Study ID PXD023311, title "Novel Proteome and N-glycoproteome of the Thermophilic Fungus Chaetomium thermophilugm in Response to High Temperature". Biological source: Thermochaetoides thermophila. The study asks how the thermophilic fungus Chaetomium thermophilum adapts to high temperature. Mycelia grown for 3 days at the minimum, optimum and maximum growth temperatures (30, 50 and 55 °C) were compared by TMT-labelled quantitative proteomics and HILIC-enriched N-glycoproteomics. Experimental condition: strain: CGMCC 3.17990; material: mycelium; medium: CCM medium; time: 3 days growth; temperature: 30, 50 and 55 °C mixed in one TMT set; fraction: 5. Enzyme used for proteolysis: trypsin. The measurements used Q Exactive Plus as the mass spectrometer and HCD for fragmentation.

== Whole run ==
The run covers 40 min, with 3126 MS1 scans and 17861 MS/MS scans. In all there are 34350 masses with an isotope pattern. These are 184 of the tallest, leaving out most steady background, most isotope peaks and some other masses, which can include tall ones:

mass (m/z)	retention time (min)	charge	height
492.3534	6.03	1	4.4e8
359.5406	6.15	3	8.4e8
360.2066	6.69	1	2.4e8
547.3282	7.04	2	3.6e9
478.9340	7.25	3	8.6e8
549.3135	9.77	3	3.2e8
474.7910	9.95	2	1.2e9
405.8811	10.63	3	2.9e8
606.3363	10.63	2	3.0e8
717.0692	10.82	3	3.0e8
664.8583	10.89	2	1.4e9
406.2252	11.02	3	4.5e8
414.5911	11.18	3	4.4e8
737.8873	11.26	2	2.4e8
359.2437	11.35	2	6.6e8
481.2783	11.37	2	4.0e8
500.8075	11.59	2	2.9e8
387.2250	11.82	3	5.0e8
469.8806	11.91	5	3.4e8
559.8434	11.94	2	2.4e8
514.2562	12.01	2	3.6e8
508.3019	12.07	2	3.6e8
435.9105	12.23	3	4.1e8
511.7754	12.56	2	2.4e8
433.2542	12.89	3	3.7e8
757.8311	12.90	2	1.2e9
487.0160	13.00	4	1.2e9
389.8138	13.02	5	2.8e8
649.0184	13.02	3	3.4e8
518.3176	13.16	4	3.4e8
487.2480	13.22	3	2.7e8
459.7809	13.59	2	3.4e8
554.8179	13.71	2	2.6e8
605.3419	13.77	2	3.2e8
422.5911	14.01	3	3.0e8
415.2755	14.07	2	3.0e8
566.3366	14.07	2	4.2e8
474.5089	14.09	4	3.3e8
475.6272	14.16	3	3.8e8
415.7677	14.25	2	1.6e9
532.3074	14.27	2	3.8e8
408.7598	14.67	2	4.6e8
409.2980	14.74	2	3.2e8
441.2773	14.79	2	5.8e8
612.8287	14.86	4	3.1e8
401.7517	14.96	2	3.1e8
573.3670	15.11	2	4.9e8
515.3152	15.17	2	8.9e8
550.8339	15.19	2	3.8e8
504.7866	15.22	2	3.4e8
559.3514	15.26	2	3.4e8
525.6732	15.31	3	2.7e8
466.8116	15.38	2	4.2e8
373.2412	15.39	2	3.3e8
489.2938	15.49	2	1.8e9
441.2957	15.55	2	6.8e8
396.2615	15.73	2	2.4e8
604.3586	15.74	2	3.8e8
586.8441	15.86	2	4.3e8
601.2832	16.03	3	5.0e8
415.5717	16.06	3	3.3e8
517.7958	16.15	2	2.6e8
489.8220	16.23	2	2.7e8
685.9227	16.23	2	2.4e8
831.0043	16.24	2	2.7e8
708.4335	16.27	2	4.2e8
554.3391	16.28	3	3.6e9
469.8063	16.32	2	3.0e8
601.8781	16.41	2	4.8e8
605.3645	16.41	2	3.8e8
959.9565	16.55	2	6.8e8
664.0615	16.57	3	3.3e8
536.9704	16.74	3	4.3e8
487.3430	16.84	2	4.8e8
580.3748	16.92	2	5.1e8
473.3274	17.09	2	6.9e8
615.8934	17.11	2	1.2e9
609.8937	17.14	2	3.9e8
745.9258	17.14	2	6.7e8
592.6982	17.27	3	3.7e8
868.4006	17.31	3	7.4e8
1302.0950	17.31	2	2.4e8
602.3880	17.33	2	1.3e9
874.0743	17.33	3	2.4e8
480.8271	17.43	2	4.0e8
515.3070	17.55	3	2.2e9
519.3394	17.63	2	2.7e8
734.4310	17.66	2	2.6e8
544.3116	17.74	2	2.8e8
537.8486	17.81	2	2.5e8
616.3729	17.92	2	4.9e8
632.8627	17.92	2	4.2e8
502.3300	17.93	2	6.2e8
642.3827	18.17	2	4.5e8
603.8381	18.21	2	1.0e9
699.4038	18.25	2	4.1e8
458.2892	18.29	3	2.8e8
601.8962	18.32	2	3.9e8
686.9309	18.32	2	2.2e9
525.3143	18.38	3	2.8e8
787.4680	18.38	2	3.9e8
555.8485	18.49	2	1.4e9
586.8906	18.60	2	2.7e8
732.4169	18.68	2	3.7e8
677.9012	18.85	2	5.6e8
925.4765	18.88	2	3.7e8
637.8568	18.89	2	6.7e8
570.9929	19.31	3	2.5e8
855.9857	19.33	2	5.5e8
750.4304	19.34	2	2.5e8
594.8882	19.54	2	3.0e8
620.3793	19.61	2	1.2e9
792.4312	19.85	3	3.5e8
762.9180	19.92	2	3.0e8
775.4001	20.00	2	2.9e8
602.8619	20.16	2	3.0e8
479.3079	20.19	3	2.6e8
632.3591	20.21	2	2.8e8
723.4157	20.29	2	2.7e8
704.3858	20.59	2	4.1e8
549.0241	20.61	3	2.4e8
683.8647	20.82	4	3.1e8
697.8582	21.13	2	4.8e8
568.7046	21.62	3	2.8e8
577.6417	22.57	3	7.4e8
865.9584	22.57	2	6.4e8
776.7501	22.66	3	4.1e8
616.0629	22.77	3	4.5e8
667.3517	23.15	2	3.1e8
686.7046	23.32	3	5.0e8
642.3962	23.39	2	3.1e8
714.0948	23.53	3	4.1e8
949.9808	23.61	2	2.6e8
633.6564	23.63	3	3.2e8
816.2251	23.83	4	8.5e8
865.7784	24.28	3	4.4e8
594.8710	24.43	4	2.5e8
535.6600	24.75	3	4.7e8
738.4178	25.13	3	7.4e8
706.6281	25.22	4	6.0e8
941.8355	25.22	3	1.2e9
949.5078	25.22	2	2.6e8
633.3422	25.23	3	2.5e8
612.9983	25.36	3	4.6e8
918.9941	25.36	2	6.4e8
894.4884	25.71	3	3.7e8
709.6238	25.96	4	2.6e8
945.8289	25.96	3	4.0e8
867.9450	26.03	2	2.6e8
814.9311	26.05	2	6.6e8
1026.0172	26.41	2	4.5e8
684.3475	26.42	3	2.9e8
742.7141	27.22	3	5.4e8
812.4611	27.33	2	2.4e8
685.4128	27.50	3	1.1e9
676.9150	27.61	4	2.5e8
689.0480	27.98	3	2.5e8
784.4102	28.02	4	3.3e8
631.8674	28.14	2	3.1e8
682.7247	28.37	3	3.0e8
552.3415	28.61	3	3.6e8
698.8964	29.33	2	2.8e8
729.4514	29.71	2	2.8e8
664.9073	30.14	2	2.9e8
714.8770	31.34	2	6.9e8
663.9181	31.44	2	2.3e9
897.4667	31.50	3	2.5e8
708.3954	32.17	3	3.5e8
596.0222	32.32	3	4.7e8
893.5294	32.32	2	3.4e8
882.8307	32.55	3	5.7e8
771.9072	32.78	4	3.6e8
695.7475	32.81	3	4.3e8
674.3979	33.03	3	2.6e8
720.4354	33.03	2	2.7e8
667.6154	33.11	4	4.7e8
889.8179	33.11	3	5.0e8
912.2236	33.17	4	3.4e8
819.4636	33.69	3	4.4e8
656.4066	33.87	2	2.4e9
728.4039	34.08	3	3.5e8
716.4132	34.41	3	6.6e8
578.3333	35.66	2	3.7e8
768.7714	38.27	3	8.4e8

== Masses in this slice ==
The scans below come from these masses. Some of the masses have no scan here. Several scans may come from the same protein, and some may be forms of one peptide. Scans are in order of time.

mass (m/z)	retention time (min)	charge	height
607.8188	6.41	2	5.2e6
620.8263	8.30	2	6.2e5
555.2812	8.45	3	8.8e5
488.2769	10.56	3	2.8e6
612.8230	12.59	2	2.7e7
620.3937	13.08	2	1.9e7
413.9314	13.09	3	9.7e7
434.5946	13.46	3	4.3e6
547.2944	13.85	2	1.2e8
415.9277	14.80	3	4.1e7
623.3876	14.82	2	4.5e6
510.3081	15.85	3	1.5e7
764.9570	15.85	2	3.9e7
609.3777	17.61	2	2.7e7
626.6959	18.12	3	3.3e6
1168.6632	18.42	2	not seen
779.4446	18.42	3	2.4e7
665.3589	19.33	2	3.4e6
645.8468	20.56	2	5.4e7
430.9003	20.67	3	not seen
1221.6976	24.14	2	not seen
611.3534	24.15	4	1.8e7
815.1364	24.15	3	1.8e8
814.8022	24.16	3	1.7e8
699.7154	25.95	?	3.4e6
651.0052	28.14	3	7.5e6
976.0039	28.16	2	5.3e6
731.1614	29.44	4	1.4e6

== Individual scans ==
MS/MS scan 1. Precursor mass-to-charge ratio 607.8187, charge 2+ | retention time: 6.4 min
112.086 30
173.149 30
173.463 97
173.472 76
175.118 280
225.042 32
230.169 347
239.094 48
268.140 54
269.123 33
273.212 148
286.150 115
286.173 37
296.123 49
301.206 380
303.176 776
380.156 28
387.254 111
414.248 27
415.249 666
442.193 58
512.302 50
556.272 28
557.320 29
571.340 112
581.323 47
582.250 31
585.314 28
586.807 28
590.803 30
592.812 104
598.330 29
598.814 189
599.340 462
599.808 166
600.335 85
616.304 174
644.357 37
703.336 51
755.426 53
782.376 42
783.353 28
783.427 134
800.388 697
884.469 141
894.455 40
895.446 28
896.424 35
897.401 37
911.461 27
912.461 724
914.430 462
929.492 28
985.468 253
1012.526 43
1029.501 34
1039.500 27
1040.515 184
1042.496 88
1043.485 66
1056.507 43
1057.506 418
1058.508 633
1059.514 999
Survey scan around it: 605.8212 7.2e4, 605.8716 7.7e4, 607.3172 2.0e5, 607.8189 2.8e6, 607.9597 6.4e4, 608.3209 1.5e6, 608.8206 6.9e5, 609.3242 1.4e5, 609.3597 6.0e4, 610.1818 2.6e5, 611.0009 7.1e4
ID: [TMT6plex]-ANPSPSEQR
Confidence in the match: 99%
Fragment ions:
112.086  imm(R-17)
175.118  y1
230.169  tag ion
273.212  a1
286.150  y2-17
301.206  b1
303.176  y2
387.254  a2
415.249  b2
442.193  internal PSEQ
512.302  b3
571.340  a4
581.323  b4-18
598.814  prec-18^2
599.340  b4
616.304  y5
703.336  y6
782.376  y7-18
800.388  y7
884.469  a7
894.455  b7-18
896.424  y8-18
897.401  y8-17
912.461  b7
914.430  y8
1012.526  a8
1040.515  b8

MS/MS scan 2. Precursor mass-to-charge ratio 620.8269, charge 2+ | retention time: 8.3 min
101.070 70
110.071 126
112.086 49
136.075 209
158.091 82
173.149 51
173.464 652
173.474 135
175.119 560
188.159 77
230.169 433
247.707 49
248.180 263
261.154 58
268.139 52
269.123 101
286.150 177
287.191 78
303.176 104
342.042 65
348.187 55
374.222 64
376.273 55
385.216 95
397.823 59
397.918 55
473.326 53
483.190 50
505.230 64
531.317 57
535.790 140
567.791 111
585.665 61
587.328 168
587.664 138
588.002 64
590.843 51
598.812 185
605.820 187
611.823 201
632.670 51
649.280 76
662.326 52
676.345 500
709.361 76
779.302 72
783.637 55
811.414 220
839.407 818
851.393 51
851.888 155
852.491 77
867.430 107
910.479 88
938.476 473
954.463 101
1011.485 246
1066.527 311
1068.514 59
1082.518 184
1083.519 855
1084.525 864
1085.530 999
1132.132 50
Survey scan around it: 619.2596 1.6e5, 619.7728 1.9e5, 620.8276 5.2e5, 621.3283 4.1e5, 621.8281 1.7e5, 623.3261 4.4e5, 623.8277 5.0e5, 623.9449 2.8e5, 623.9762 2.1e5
ID: [TMT6plex]-GSGTSGYVQR
Confidence in the match: 99%
Fragment ions:
101.070  imm(Q)
112.086  imm(R-17)
136.075  imm(Y)
158.091  y1-17
175.119  y1
230.169  tag ion
286.150  y2-17
287.191  b1
303.176  y2
374.222  b2
385.216  y3-17
611.823  prec-18^2
676.345  b6
709.361  y6
811.414  a7
839.407  b7
867.430  y8
910.479  a8
938.476  b8
954.463  y9
1066.527  b9

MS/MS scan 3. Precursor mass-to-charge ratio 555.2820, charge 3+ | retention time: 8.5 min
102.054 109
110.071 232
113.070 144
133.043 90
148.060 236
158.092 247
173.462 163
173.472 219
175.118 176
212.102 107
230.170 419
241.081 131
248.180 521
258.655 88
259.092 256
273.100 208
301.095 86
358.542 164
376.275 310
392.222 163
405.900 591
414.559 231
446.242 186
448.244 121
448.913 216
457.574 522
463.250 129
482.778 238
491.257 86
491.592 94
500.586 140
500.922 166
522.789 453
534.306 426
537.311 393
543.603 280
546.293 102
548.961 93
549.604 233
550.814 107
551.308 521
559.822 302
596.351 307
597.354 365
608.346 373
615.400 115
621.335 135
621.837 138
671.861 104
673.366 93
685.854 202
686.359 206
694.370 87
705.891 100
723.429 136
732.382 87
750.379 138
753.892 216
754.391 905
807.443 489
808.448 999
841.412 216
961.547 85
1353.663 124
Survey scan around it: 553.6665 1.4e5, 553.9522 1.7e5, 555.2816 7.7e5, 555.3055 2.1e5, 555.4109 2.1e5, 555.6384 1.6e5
ID: no confident match

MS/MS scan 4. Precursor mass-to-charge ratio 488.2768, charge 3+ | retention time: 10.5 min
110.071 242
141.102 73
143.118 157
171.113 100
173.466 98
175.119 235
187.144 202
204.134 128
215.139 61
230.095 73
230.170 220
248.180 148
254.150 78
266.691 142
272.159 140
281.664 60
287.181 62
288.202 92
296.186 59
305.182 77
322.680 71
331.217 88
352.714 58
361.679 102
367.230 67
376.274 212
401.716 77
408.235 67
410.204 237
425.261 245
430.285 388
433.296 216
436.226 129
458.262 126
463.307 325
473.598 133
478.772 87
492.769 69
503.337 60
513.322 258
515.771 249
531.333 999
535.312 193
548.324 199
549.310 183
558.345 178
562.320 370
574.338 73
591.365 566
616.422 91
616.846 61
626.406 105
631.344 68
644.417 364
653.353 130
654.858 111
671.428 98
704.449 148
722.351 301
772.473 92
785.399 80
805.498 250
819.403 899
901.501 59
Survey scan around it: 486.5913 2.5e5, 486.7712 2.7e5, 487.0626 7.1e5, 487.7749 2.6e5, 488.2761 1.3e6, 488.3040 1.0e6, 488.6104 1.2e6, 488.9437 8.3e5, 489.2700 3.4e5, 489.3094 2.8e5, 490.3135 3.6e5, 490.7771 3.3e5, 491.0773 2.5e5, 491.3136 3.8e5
ID: [TMT6plex]-REEASLDGK[TMT6plex]
Confidence in the match: 90%
Fragment ions:
230.170  tag ion
322.680  b3^2
376.274  y1
401.716  b5^2
433.296  y2
458.262  b6^2
515.771  b7^2
548.324  y3
785.399  b5-17

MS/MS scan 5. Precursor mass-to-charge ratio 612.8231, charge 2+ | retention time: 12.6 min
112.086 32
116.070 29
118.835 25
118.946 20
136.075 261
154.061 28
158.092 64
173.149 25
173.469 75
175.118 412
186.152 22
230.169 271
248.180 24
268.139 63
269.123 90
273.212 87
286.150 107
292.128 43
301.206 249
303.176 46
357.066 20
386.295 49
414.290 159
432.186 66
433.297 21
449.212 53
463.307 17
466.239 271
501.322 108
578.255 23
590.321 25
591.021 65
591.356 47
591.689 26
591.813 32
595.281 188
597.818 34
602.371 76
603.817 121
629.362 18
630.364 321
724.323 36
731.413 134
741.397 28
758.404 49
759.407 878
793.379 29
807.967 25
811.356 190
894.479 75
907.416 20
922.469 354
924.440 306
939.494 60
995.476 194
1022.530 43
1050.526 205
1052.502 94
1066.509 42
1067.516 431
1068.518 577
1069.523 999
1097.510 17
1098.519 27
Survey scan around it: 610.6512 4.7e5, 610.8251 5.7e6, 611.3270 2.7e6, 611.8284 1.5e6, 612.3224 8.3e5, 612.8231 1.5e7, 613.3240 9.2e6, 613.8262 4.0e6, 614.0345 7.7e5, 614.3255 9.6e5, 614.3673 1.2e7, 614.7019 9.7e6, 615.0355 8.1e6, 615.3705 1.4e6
ID: [TMT6plex]-ALSEEYQR
Confidence in the match: 99%
Fragment ions:
112.086  imm(R-17)
136.075  imm(Y)
158.092  y1-17
175.118  y1
230.169  tag ion
273.212  a1
286.150  y2-17
292.128  internal YQ
301.206  b1
303.176  y2
386.295  a2
414.290  b2
449.212  y3-17
466.239  y3
501.322  b3
578.255  y4-17
595.281  y4
602.371  a4
603.817  prec-18^2
630.364  b4
724.323  y5
731.413  a5
741.397  b5-18
759.407  b5
811.356  y6
894.479  a6
907.416  y7-17
922.469  b6
924.440  y7
1022.530  a7
1050.526  b7

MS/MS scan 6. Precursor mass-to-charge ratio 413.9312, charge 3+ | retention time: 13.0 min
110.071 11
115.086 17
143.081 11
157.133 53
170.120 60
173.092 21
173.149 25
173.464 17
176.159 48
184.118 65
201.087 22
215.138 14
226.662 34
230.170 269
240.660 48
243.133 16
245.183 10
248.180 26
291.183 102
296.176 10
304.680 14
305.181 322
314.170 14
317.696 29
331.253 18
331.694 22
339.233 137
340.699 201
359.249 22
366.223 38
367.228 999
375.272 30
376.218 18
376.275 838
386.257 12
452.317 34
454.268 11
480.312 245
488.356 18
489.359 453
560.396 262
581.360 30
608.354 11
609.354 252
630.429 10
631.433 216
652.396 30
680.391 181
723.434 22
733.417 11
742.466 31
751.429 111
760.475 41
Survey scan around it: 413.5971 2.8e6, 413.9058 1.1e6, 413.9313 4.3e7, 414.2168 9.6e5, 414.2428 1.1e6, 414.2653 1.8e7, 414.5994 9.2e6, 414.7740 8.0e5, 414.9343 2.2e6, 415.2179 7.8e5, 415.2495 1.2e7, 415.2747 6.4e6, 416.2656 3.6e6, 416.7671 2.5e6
ID: [TMT6plex]-HIEAAIK[TMT6plex]
Confidence in the match: 99%
Fragment ions:
110.071  imm(H)
115.086  internal AA-28
143.081  internal AA
173.092  internal EA-28
184.118  b1^2
201.087  internal EA
215.138  internal IE-28
230.170  tag ion
240.660  b2^2
243.133  internal IE
245.183  y2^2
296.176  b3-18^2
305.181  b3^2
314.170  internal IEA
331.694  b4-18^2
339.233  a1
340.699  b4^2
359.249  y1-17
367.228  b1
376.218  b5^2
376.275  y1
452.317  a2
480.312  b2
489.359  y2
560.396  y3
581.360  a3
609.354  b3
631.433  y4
652.396  a4
680.391  b4
723.434  a5
733.417  b5-18
742.466  y5-18
751.429  b5
760.475  y5

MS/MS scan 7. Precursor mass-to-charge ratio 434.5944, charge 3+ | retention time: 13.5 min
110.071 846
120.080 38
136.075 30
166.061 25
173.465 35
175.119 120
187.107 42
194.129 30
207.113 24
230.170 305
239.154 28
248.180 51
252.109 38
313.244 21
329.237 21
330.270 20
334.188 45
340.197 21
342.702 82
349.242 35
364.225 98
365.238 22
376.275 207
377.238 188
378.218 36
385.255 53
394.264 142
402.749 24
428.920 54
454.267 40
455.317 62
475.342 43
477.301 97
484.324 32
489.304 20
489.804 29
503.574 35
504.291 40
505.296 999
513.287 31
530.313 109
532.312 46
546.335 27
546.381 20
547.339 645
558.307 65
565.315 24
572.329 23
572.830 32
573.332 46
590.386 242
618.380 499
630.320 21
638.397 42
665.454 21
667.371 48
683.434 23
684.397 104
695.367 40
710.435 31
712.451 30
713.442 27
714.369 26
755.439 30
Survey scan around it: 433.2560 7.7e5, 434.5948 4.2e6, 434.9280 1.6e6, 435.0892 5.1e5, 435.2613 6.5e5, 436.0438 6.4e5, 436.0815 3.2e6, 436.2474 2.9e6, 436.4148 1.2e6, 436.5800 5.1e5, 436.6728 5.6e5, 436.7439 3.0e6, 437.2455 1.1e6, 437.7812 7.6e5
ID: [TMT6plex]-FQIHNGK[TMT6plex]
Confidence in the match: 95%
Fragment ions:
110.071  imm(H)
120.080  imm(F)
230.170  tag ion
252.109  internal HN
334.188  y4-17^2
342.702  y4^2
349.242  a1
376.275  y1
377.238  b1
428.920  prec-17^3
477.301  a2
505.296  b2
530.313  y3-17
547.339  y3
590.386  a3
618.380  b3
667.371  y4-17
684.397  y4
755.439  b4

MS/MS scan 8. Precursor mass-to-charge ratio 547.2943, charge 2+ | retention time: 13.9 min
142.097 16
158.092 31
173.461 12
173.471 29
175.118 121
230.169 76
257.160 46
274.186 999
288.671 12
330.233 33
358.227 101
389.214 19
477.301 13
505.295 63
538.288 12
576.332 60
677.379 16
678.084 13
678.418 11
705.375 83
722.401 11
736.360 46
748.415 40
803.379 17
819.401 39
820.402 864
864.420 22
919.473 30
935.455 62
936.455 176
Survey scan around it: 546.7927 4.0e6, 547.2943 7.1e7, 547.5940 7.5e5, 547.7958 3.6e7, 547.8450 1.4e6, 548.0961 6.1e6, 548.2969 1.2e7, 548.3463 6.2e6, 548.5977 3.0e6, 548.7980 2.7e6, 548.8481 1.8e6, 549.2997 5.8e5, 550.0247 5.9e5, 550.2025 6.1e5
ID: [TMT6plex]-QFAEDVR
Confidence in the match: 99%
Fragment ions:
158.092  y1-17
175.118  y1
230.169  tag ion
257.160  y2-17
274.186  y2
330.233  a1
358.227  b1
389.214  y3
477.301  a2
505.295  b2
538.288  prec-18^2
576.332  b3
677.379  a4
705.375  b4
736.360  y6
803.379  b5-17
820.402  b5
919.473  b6

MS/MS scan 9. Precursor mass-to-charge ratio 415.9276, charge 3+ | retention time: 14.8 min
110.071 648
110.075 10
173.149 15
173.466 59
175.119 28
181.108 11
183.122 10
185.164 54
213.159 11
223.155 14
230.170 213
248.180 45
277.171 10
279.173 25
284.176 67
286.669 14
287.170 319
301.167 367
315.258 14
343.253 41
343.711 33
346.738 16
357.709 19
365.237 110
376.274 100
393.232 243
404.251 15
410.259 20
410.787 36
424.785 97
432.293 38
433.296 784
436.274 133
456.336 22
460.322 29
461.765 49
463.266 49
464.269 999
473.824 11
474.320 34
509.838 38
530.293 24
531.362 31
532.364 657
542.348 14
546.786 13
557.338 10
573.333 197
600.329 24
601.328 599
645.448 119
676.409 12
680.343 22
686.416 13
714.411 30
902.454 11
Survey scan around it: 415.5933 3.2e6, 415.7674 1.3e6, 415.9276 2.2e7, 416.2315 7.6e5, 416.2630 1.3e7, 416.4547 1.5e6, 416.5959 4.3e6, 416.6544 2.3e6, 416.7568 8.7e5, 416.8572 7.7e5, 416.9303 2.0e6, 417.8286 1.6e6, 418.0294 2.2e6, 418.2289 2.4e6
ID: [TMT6plex]-YAHLVGK[TMT6plex]
Confidence in the match: 99%
Fragment ions:
110.071  imm(H)
185.164  internal LV-28
213.159  internal LV
230.170  tag ion
301.167  b3^2
357.709  b4^2
365.237  a1
376.274  y1
393.232  b1
433.296  y2
436.274  a2
464.269  b2
532.364  y3
573.333  a3
601.328  b3
645.448  y4
686.416  a4
714.411  b4

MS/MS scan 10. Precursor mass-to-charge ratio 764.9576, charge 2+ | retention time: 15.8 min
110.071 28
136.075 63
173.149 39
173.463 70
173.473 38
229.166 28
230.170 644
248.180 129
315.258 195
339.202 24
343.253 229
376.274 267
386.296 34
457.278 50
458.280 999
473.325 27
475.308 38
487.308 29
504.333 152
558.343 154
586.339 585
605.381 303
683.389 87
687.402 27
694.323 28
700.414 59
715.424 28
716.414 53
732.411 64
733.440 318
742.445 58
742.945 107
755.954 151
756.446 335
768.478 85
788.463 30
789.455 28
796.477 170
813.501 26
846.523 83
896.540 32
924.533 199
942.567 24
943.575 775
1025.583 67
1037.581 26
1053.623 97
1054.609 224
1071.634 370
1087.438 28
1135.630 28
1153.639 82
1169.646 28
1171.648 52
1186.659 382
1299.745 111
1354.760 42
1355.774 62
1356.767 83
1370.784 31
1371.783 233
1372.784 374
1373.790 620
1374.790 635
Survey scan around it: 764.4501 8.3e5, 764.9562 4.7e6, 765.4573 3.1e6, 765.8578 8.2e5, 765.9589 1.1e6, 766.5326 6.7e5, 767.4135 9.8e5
ID: [TMT6plex]-IDQPIQTQK[TMT6plex]
Confidence in the match: 99%
Fragment ions:
230.170  tag ion
315.258  a1
339.202  internal QPI
343.253  b1
376.274  y1
458.280  b2
487.308  y2-17
504.333  y2
558.343  a3
586.339  b3
605.381  y3
683.389  b4
715.424  y4-18
716.414  y4-17
733.440  y4
755.954  prec-18^2
756.446  prec-17^2
768.478  a5
796.477  b5
846.523  y5
896.540  a6
924.533  b6
943.575  y6
1025.583  b7
1053.623  y7-18
1054.609  y7-17
1071.634  y7
1135.630  b8-18
1153.639  b8
1186.659  y8

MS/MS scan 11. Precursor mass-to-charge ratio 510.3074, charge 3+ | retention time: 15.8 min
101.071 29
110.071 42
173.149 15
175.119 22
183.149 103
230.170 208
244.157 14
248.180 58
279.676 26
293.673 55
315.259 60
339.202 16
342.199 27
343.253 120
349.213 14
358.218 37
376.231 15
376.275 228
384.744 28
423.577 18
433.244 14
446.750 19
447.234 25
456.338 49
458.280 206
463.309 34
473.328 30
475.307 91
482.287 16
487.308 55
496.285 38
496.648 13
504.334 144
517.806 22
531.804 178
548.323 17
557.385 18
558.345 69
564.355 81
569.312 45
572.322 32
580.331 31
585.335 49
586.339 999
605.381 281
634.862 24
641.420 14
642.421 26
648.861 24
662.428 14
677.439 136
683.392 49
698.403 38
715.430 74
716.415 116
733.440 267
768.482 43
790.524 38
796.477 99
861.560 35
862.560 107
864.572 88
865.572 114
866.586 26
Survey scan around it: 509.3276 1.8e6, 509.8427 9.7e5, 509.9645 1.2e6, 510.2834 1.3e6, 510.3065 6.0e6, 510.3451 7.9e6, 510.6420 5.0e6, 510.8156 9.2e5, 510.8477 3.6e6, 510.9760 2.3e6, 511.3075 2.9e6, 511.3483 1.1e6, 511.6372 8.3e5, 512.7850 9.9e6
Same neutral mass as scan 10, in a different charge state and at about the same time. Recurring here: scan 10's b2, b3, b4, b5, y1, y2, y3 and y4.
ID: [TMT6plex]-IDQPIQTQK[TMT6plex]
Confidence in the match: 99%
Fragment ions:
101.071  imm(Q)
230.170  tag ion
244.157  y2-17^2
315.259  a1
339.202  internal QPI
343.253  b1
358.218  y4-18^2
376.275  y1
458.280  b2
487.308  y2-17
504.334  y2
558.345  a3
569.312  b3-17
586.339  b3
605.381  y3
683.392  b4
715.430  y4-18
716.415  y4-17
733.440  y4
768.482  a5
796.477  b5

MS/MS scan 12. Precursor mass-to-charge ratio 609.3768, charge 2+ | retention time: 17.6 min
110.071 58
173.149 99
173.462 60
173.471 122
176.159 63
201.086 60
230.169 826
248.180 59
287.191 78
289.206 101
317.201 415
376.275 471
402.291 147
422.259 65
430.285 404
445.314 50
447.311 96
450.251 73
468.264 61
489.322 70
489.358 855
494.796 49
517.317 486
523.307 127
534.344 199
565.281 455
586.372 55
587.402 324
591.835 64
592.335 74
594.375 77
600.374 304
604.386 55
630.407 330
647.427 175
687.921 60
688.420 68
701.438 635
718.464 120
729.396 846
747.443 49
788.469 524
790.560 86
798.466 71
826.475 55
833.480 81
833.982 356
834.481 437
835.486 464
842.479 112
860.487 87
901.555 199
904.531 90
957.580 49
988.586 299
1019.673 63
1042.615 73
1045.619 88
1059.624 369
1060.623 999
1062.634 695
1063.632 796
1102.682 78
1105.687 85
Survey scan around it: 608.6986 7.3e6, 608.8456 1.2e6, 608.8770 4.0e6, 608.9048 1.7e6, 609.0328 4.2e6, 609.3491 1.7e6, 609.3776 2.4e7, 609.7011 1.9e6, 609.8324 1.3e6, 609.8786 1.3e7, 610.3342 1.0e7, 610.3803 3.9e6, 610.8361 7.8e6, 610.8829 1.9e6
ID: [TMT6plex]-SISPDLK[TMT6plex]
Confidence in the match: 99%
Fragment ions:
230.169  tag ion
289.206  a1
317.201  b1
376.275  y1
402.291  a2
430.285  b2
489.322  a3
489.358  y2
517.317  b3
586.372  y3-18
600.374  prec-18^2
604.386  y3
701.438  y4
729.396  b5
788.469  y5
842.479  b6
901.555  y6

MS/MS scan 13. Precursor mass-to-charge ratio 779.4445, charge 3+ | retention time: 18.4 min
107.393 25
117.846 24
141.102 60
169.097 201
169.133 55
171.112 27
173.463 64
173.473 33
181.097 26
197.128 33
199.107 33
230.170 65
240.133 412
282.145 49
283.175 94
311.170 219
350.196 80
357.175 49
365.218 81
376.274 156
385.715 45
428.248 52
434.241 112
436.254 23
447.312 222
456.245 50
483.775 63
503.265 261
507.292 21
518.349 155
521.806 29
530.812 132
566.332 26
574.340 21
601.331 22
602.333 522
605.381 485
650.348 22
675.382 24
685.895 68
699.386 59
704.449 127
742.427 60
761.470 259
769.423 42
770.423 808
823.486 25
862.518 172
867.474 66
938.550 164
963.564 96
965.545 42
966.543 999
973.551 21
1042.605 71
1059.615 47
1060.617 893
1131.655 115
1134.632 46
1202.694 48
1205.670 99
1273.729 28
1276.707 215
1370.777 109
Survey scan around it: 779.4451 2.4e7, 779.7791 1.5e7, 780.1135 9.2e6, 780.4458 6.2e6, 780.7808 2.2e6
ID: [TMT6plex]-ASDVPAPVPAAAPTTGVSAAK[TMT6plex]
Confidence in the match: 99%
Fragment ions:
141.102  internal PA-28
169.097  internal PA
169.133  internal VP-28
171.112  internal PT-28
181.097  internal PT-18
197.128  internal VP
199.107  internal PT
230.170  tag ion
240.133  internal PAA
311.170  internal PAAA
357.175  internal PTTG
365.218  internal VPAP
376.274  y1
436.254  internal PVPAA
447.312  y2
456.245  internal PTTGV
503.265  b3
507.292  internal PVPAAA
518.349  y3
521.806  y9-18^2
530.812  y9^2
566.332  y10^2
574.340  a4
602.333  b4
605.381  y4
685.895  y13^2
699.386  b5
704.449  y5
742.427  a6
761.470  y6
770.423  b6
862.518  y7
867.474  b7
938.550  a8
963.564  y8
966.543  b8
1042.605  y9-18
1060.617  y9
1131.655  y10
1134.632  b10
1202.694  y11
1205.670  b11
1273.729  y12
1276.707  b12
1370.777  y13

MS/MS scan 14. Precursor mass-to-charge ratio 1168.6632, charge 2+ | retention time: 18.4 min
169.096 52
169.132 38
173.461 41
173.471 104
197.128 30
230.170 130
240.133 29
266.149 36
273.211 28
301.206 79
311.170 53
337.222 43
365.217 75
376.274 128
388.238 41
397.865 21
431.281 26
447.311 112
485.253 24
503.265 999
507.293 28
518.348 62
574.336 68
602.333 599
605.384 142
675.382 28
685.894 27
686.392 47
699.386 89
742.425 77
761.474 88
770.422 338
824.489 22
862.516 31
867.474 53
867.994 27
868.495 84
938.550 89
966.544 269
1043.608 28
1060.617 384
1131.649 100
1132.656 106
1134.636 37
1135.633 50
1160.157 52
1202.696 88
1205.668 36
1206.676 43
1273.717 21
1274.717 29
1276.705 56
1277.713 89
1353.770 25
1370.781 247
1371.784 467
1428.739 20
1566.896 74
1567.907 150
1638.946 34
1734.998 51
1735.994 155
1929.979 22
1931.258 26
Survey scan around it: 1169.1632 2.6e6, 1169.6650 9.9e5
The same neutral mass as scan 13, at another charge and at about the same time. Shared peaks include scan 13's y6, y7, y9, y10, y11, y12, y13 and y13^2.
ID: [TMT6plex]-ASDVPAPVPAAAPTTGVSAAK[TMT6plex]
Confidence in the match: 99%
Fragment ions:
169.096  internal PA
169.132  internal VP-28
197.128  internal VP
230.170  tag ion
240.133  internal PAA
266.149  internal PAP
273.211  a1
301.206  b1
311.170  internal PAAA
365.217  internal VPAP
376.274  y1
388.238  b2
447.311  y2
485.253  b3-18
503.265  b3
507.293  internal PVPAAA
518.348  y3
574.336  a4
602.333  b4
605.384  y4
685.894  y13^2
699.386  b5
742.425  a6
761.474  y6
770.422  b6
862.516  y7
867.474  b7
867.994  y17^2
938.550  a8
966.544  b8
1060.617  y9
1131.649  y10
1132.656  y10 13C
1134.636  b10
1135.633  b10 13C
1160.157  prec-17^2
1202.696  y11
1205.668  b11
1206.676  b11 13C
1273.717  y12
1274.717  y12 13C
1276.705  b12
1370.781  y13
1566.896  y15
1734.998  y17

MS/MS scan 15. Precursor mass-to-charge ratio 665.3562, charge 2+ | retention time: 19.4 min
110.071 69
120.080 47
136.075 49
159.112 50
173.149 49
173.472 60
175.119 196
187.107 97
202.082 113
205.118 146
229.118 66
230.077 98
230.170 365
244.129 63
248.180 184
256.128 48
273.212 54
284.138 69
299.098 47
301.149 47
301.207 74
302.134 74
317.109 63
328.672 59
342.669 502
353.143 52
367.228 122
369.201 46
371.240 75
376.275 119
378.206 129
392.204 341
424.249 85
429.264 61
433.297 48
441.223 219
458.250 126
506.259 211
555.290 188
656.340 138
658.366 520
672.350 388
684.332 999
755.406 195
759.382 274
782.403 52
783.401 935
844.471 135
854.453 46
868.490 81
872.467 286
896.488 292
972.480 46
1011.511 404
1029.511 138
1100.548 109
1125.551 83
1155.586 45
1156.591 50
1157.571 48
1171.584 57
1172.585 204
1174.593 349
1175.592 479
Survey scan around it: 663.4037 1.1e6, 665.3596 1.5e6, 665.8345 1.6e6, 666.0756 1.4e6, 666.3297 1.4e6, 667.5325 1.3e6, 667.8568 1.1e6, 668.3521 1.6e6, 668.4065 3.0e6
ID: [TMT6plex]-AGAQDSIPWR
Confidence in the match: 99%
Fragment ions:
175.119  y1
230.170  tag ion
273.212  a1
301.207  b1
429.264  b3
441.223  y3-17
458.250  y3
658.366  y5
672.350  b5
759.382  b6
844.471  a7
854.453  b7-18
872.467  b7
972.480  y8
1029.511  y9
Probable co-eluting peptide: [TMT6plex]-HGMEVLDNSV (2+), giving y2 205.118, b2 424.249, b3 555.290, b4 684.332, b5 783.401, b6 896.488, b7 1011.511, b8 1125.551

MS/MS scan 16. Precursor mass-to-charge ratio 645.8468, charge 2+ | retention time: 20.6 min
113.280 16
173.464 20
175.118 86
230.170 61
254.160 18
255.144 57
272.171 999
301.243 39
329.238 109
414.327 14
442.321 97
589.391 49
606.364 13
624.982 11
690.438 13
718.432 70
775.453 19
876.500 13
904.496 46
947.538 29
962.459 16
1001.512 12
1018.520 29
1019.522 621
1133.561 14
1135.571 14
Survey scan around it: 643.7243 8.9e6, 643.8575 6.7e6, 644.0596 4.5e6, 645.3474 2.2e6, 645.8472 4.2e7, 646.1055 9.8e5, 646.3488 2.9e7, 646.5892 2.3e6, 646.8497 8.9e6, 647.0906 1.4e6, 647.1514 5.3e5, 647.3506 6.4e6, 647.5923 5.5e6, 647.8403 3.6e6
ID: [TMT6plex]-VIFEGEDPR
Confidence in the match: 99%
Fragment ions:
175.118  y1
230.170  tag ion
254.160  y2-18
255.144  y2-17
272.171  y2
301.243  a1
329.238  b1
414.327  a2
442.321  b2
589.391  b3
690.438  a4
718.432  b4
775.453  b5
876.500  a6
904.496  b6
962.459  y8
1001.512  b7-18
1019.522  b7

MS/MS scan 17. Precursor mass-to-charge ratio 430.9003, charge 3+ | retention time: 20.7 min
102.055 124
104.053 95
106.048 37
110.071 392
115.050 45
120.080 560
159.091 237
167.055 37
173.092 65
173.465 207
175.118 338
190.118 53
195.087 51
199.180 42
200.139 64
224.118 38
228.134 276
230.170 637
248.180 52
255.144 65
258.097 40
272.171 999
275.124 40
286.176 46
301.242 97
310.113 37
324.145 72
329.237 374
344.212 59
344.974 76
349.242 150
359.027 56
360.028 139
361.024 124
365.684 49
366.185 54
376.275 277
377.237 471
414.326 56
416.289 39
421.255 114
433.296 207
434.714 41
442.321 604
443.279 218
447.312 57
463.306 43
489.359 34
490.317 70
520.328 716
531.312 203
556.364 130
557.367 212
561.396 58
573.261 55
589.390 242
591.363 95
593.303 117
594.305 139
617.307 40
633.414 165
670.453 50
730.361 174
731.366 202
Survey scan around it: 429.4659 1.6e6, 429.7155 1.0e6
The same neutral mass as scan 16, in a different charge state and at about the same time. The peaks in common include that scan's b1, b2, b3, y1 and y2.
ID: [TMT6plex]-VIFEGEDPR
Confidence in the match: 98%
Fragment ions:
102.055  imm(E)
120.080  imm(F)
175.118  y1
230.170  tag ion
255.144  y2-17
272.171  y2
301.242  a1
329.237  b1
414.326  a2
442.321  b2
561.396  a3
573.261  y5
589.390  b3
Probable co-eluting peptide: [TMT6plex]-FPGMWHHGDFVR (4+), giving y3 421.255, b3 531.312, y5 593.303, y6 730.361

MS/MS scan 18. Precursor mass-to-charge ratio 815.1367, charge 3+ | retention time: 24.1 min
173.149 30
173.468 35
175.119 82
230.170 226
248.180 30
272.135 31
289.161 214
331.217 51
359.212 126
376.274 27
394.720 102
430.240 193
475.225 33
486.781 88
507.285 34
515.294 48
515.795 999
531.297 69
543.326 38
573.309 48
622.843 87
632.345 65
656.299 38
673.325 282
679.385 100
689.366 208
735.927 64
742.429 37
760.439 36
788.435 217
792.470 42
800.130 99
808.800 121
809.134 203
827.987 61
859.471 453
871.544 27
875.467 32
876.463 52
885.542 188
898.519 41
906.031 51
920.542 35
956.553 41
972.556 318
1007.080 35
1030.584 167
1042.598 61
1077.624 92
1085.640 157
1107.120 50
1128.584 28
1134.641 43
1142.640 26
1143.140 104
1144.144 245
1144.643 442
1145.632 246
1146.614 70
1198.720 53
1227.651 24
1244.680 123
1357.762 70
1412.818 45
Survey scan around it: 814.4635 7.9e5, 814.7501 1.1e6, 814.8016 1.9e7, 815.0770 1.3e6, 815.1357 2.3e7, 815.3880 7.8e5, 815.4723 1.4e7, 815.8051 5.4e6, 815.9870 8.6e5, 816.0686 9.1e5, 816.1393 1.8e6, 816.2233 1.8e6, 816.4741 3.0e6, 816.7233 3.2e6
ID: [TMT6plex]-EATTGVALIIVDK[TMT6plex]PTGENR via the M+1 peak
Confidence in the match: 99%
Fragment ions:
175.119  y1
230.170  tag ion
272.135  y2-17
289.161  y2
331.217  a1
359.212  b1
475.225  y4
507.285  y7-17^2
515.795  y7^2
531.297  b3
573.309  y8^2
622.843  y9^2
632.345  b4
656.299  y6-17
673.325  y6
679.385  y10^2
689.366  b5
735.927  y11^2
760.439  a6
788.435  b6
792.470  y12^2
808.800  prec-18^3
809.134  prec-17^3
827.987  y13^2
859.471  b7
885.542  b13^2
906.031  y15^2
956.553  y16^2
972.556  b8
1007.080  y17^2
1030.584  y7
1042.598  y18^2
1077.624  b17^2
1085.640  b9
1128.584  y8-17
1134.641  b18^2
1198.720  b10
1227.651  y9-17
1244.680  y9
1357.762  y10
1412.818  b12

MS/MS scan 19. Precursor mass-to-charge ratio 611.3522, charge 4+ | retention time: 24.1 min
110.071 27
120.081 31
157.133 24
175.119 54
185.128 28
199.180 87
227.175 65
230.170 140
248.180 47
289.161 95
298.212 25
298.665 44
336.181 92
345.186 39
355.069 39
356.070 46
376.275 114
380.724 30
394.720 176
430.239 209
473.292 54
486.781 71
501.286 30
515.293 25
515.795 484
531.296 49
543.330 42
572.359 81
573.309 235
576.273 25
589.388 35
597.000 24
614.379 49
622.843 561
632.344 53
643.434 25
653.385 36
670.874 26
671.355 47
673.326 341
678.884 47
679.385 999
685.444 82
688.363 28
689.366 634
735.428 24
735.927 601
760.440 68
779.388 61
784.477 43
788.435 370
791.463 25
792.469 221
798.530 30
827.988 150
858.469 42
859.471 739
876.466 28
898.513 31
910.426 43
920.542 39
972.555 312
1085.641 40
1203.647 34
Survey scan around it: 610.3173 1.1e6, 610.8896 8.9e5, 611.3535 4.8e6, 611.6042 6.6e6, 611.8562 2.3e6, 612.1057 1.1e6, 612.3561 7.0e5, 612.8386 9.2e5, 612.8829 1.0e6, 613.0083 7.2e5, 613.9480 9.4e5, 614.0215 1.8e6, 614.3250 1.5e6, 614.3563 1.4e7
ID: [TMT6plex]-EATTGVALIIVDK[TMT6plex]PTGENR
Confidence in the match: 99%
Fragment ions:
157.133  internal AL-28
175.119  y1
185.128  internal AL
199.180  internal LI-28
227.175  internal LI
230.170  tag ion
289.161  y2
298.212  internal ALI
473.292  internal DK[TMT6plex]
515.795  y7^2
531.296  b3
572.359  internal VDK[TMT6plex]
573.309  y8^2
576.273  y5
622.843  y9^2
632.344  b4
670.874  y10-17^2
671.355  b5-18
673.326  y6
679.385  y10^2
685.444  internal IVDK[TMT6plex]
689.366  b5
735.927  y11^2
760.440  a6
788.435  b6
792.469  y12^2
827.988  y13^2
859.471  b7
972.555  b8
1085.641  b9

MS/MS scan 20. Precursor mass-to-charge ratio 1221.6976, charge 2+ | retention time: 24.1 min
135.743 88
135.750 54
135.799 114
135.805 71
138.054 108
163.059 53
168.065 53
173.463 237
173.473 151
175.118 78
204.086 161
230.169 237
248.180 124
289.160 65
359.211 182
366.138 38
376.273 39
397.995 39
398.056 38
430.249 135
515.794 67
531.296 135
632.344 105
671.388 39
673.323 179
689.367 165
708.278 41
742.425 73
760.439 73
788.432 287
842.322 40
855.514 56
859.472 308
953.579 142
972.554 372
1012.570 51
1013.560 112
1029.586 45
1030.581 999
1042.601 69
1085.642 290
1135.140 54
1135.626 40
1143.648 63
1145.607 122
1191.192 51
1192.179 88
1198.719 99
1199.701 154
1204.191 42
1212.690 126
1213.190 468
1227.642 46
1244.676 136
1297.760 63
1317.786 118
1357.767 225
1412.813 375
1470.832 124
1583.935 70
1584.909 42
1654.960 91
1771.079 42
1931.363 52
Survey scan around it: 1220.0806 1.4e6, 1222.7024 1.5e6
Same neutral mass as scan 19, in a different charge state and at about the same time. Shared peaks include scan 19's b5, b6, b7, b8, b9, y1, y2 and y6.
ID: [TMT6plex]-EATTGVALIIVDK[TMT6plex]PTGENR
Confidence in the match: 99%
Fragment ions:
175.118  y1
230.169  tag ion
289.160  y2
359.211  b1
430.249  b2
531.296  b3
632.344  b4
671.388  internal DK[TMT6plex]PT
673.323  y6
689.367  b5
760.439  a6
788.432  b6
859.472  b7
972.554  b8
1012.570  y7-18
1013.560  y7-17
1030.581  y7
1042.601  y18^2
1085.642  b9
1145.607  y8
1198.719  b10
1212.690  prec-18^2
1213.190  prec-17^2
1227.642  y9-17
1244.676  y9
1357.767  y10
1412.813  b12
1470.832  y11
1583.935  y12
1654.960  y13

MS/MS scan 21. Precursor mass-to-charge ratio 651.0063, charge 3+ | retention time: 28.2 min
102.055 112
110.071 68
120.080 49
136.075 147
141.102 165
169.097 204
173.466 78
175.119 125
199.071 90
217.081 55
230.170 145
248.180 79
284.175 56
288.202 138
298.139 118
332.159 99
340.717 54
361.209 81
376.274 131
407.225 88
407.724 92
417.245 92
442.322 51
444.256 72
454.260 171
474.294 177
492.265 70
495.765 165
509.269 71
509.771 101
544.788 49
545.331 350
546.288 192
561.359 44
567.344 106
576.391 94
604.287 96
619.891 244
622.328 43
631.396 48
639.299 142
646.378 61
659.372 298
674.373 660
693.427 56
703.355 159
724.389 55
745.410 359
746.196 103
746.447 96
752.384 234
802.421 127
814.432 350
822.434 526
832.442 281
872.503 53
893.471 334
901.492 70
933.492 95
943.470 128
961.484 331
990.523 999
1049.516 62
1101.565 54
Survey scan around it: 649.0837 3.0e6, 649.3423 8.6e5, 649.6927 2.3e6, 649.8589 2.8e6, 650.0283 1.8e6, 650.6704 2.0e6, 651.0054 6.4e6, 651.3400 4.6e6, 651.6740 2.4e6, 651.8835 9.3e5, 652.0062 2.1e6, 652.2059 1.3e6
ID: [TMT6plex]-MLAEASEPAYLEEIR
Confidence in the match: 99%
Fragment ions:
102.055  imm(E)
136.075  imm(Y)
141.102  internal PA-28
169.097  internal PA
175.119  y1
199.071  internal SE-18
217.081  internal SE
230.170  tag ion
288.202  y2
298.139  internal EPA
332.159  internal PAY
361.209  b1
417.245  y3
474.294  b2
495.765  y8^2
545.331  b3
546.288  y4
646.378  a4
659.372  y5
674.373  b4
745.410  b5
814.432  b6-18
822.434  y6
832.442  b6
893.471  y7
933.492  a7
943.470  b7-18
961.484  b7
990.523  y8
1101.565  y9-18

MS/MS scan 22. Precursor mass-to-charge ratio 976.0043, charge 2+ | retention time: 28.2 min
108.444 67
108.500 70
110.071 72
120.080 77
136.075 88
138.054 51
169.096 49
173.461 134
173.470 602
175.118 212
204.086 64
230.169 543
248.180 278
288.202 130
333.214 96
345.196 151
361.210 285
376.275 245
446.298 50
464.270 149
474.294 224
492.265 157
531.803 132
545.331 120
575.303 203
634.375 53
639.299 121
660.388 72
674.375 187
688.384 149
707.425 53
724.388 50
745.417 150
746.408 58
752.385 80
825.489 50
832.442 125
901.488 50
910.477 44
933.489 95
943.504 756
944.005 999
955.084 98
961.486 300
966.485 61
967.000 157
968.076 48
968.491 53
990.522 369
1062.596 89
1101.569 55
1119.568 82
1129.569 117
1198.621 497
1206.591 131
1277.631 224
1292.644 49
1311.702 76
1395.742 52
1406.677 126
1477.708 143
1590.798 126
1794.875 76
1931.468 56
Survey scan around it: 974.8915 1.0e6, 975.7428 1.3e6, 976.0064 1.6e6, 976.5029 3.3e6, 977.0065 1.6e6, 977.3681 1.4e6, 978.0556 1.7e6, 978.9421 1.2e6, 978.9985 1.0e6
The same neutral mass as scan 21, at another charge and at about the same time. The peaks in common include scan 21's b3, b4, b5, b6, b7, y1, y2 and y8.
ID: [TMT6plex]-MLAEASEPAYLEEIR
Confidence in the match: 99%
Fragment ions:
136.075  imm(Y)
175.118  y1
230.169  tag ion
288.202  y2
333.214  a1
361.210  b1
446.298  a2
474.294  b2
545.331  b3
674.375  b4
745.417  b5
832.442  b6
933.489  a7
961.486  b7
967.000  prec-18^2
990.522  y8
1119.568  y9
1129.569  b9
1206.591  y10
1277.631  y11
1292.644  b10
1406.677  y12
1477.708  y13
1590.798  y14

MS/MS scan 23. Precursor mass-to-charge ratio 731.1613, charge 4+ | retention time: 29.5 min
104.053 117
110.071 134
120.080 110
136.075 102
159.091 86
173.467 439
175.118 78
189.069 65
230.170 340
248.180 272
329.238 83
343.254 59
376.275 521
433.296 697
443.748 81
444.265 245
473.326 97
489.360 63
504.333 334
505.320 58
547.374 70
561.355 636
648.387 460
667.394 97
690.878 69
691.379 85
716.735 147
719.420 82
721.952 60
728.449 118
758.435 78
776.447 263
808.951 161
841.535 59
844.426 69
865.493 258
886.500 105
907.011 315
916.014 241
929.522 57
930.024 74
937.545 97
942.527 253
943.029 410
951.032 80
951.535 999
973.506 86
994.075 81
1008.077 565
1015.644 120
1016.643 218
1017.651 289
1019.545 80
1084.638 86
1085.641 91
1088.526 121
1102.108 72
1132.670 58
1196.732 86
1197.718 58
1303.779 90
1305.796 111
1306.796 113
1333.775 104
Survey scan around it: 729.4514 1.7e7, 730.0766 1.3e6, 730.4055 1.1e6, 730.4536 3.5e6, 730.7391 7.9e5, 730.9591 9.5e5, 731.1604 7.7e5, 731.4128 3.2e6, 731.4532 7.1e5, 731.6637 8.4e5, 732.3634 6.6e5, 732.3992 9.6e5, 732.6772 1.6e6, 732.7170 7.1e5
ID: [TMT6plex]-QILSGIQGVAHPGEITAIMGASGAGK[TMT6plex]
Confidence in the match: 98%
Fragment ions:
104.053  imm(M)
110.071  imm(H)
189.069  internal MG
230.170  tag ion
376.275  y1
433.296  y2
504.333  y3
561.355  y4
648.387  y5
667.394  b11^2
719.420  y6
728.449  b5
758.435  y7-18
776.447  y7
808.951  b14^2
841.535  b6
865.493  b15^2
907.011  b16-18^2
916.014  b16^2
942.527  b17-18^2
943.029  b17-17^2
951.535  b17^2
1008.077  b18^2
1102.108  b20^2
1333.775  b11

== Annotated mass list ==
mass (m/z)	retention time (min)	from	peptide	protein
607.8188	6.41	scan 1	[TMT6plex]-ANPSPSEQR	Nuclear segregation protein (Bfr1)-like protein (G0S3P7)
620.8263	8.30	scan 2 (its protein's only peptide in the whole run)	[TMT6plex]-GSGTSGYVQR	Putative pre-mRNA splicing protein (G0S4I7) (rests on one peptide)
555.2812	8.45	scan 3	no label	-
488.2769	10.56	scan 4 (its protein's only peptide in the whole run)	[TMT6plex]-REEASLDGK[TMT6plex]	Uncharacterized protein (G0SE92) (rests on one peptide)
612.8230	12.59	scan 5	[TMT6plex]-ALSEEYQR	Nuclear segregation protein (Bfr1)-like protein (G0S3P7)
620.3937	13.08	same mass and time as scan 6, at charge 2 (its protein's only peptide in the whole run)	[TMT6plex]-HIEAAIK[TMT6plex]	Glutamine synthetase (G0SE59) (rests on one peptide)
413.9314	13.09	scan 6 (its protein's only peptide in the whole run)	[TMT6plex]-HIEAAIK[TMT6plex]	Glutamine synthetase (G0SE59) (rests on one peptide)
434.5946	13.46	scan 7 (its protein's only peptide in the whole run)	[TMT6plex]-FQIHNGK[TMT6plex]	Mitochondrial ribosomal protein s19-like protein (G0RYR5) (rests on one peptide)
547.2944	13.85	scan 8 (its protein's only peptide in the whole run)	[TMT6plex]-QFAEDVR	Xylosidase-like protein (G0S0W1) (rests on one peptide)
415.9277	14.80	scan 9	[TMT6plex]-YAHLVGK[TMT6plex]	Valine--tRNA ligase, mitochondrial (G0S102)
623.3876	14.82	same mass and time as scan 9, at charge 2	[TMT6plex]-YAHLVGK[TMT6plex]	Valine--tRNA ligase, mitochondrial (G0S102)
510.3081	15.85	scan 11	[TMT6plex]-IDQPIQTQK[TMT6plex]	Nuclear segregation protein (Bfr1)-like protein (G0S3P7)
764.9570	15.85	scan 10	[TMT6plex]-IDQPIQTQK[TMT6plex]	Nuclear segregation protein (Bfr1)-like protein (G0S3P7)
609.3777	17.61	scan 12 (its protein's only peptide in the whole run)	[TMT6plex]-SISPDLK[TMT6plex]	Vacuolar protein sorting-associated protein 29 (G0RZB5) (rests on one peptide)
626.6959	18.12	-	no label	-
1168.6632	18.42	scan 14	[TMT6plex]-ASDVPAPVPAAAPTTGVSAAK[TMT6plex]	Valine--tRNA ligase, mitochondrial (G0S102)
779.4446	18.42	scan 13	[TMT6plex]-ASDVPAPVPAAAPTTGVSAAK[TMT6plex]	Valine--tRNA ligase, mitochondrial (G0S102)
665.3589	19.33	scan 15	[TMT6plex]-AGAQDSIPWR	Ribokinase (G0S3T6)
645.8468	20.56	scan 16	[TMT6plex]-VIFEGEDPR	Valine--tRNA ligase, mitochondrial (G0S102)
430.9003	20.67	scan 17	[TMT6plex]-VIFEGEDPR	Valine--tRNA ligase, mitochondrial (G0S102)
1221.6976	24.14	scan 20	[TMT6plex]-EATTGVALIIVDK[TMT6plex]PTGENR	Ribokinase (G0S3T6)
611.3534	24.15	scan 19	[TMT6plex]-EATTGVALIIVDK[TMT6plex]PTGENR	Ribokinase (G0S3T6)
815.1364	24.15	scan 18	[TMT6plex]-EATTGVALIIVDK[TMT6plex]PTGENR via the M+1 peak	Ribokinase (G0S3T6)
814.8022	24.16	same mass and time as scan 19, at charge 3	[TMT6plex]-EATTGVALIIVDK[TMT6plex]PTGENR	Ribokinase (G0S3T6)
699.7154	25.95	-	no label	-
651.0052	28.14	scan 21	[TMT6plex]-MLAEASEPAYLEEIR	Nuclear segregation protein (Bfr1)-like protein (G0S3P7)
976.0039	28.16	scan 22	[TMT6plex]-MLAEASEPAYLEEIR	Nuclear segregation protein (Bfr1)-like protein (G0S3P7)
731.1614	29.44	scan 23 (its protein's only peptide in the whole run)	[TMT6plex]-QILSGIQGVAHPGEITAIMGASGAGK[TMT6plex]	Uncharacterized protein (G0SBX3) (rests on one peptide)

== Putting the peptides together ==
- Scans 1, 5, 10, 11, 21 and 22: 4 peptides of Nuclear segregation protein (Bfr1)-like protein (CTHT_0030150, G0S3P7, Chaetomium thermophilum). These scans cover residues 64-72, 199-206, 294-308 and 429-437 of its 506 residues.
- Scans 9, 13, 14, 16 and 17: 3 peptides of Valine--tRNA ligase, mitochondrial (CTHT_0011860, G0S102, Chaetomium thermophilum). These scans cover residues 2-22, 324-330 and 505-513 of its 1037 residues.
- Scans 15, 18, 19 and 20: 2 peptides of Ribokinase (CTHT_0030580, G0S3T6, Chaetomium thermophilum). These scans cover residues 109-127 and 317-326 of its 330 residues.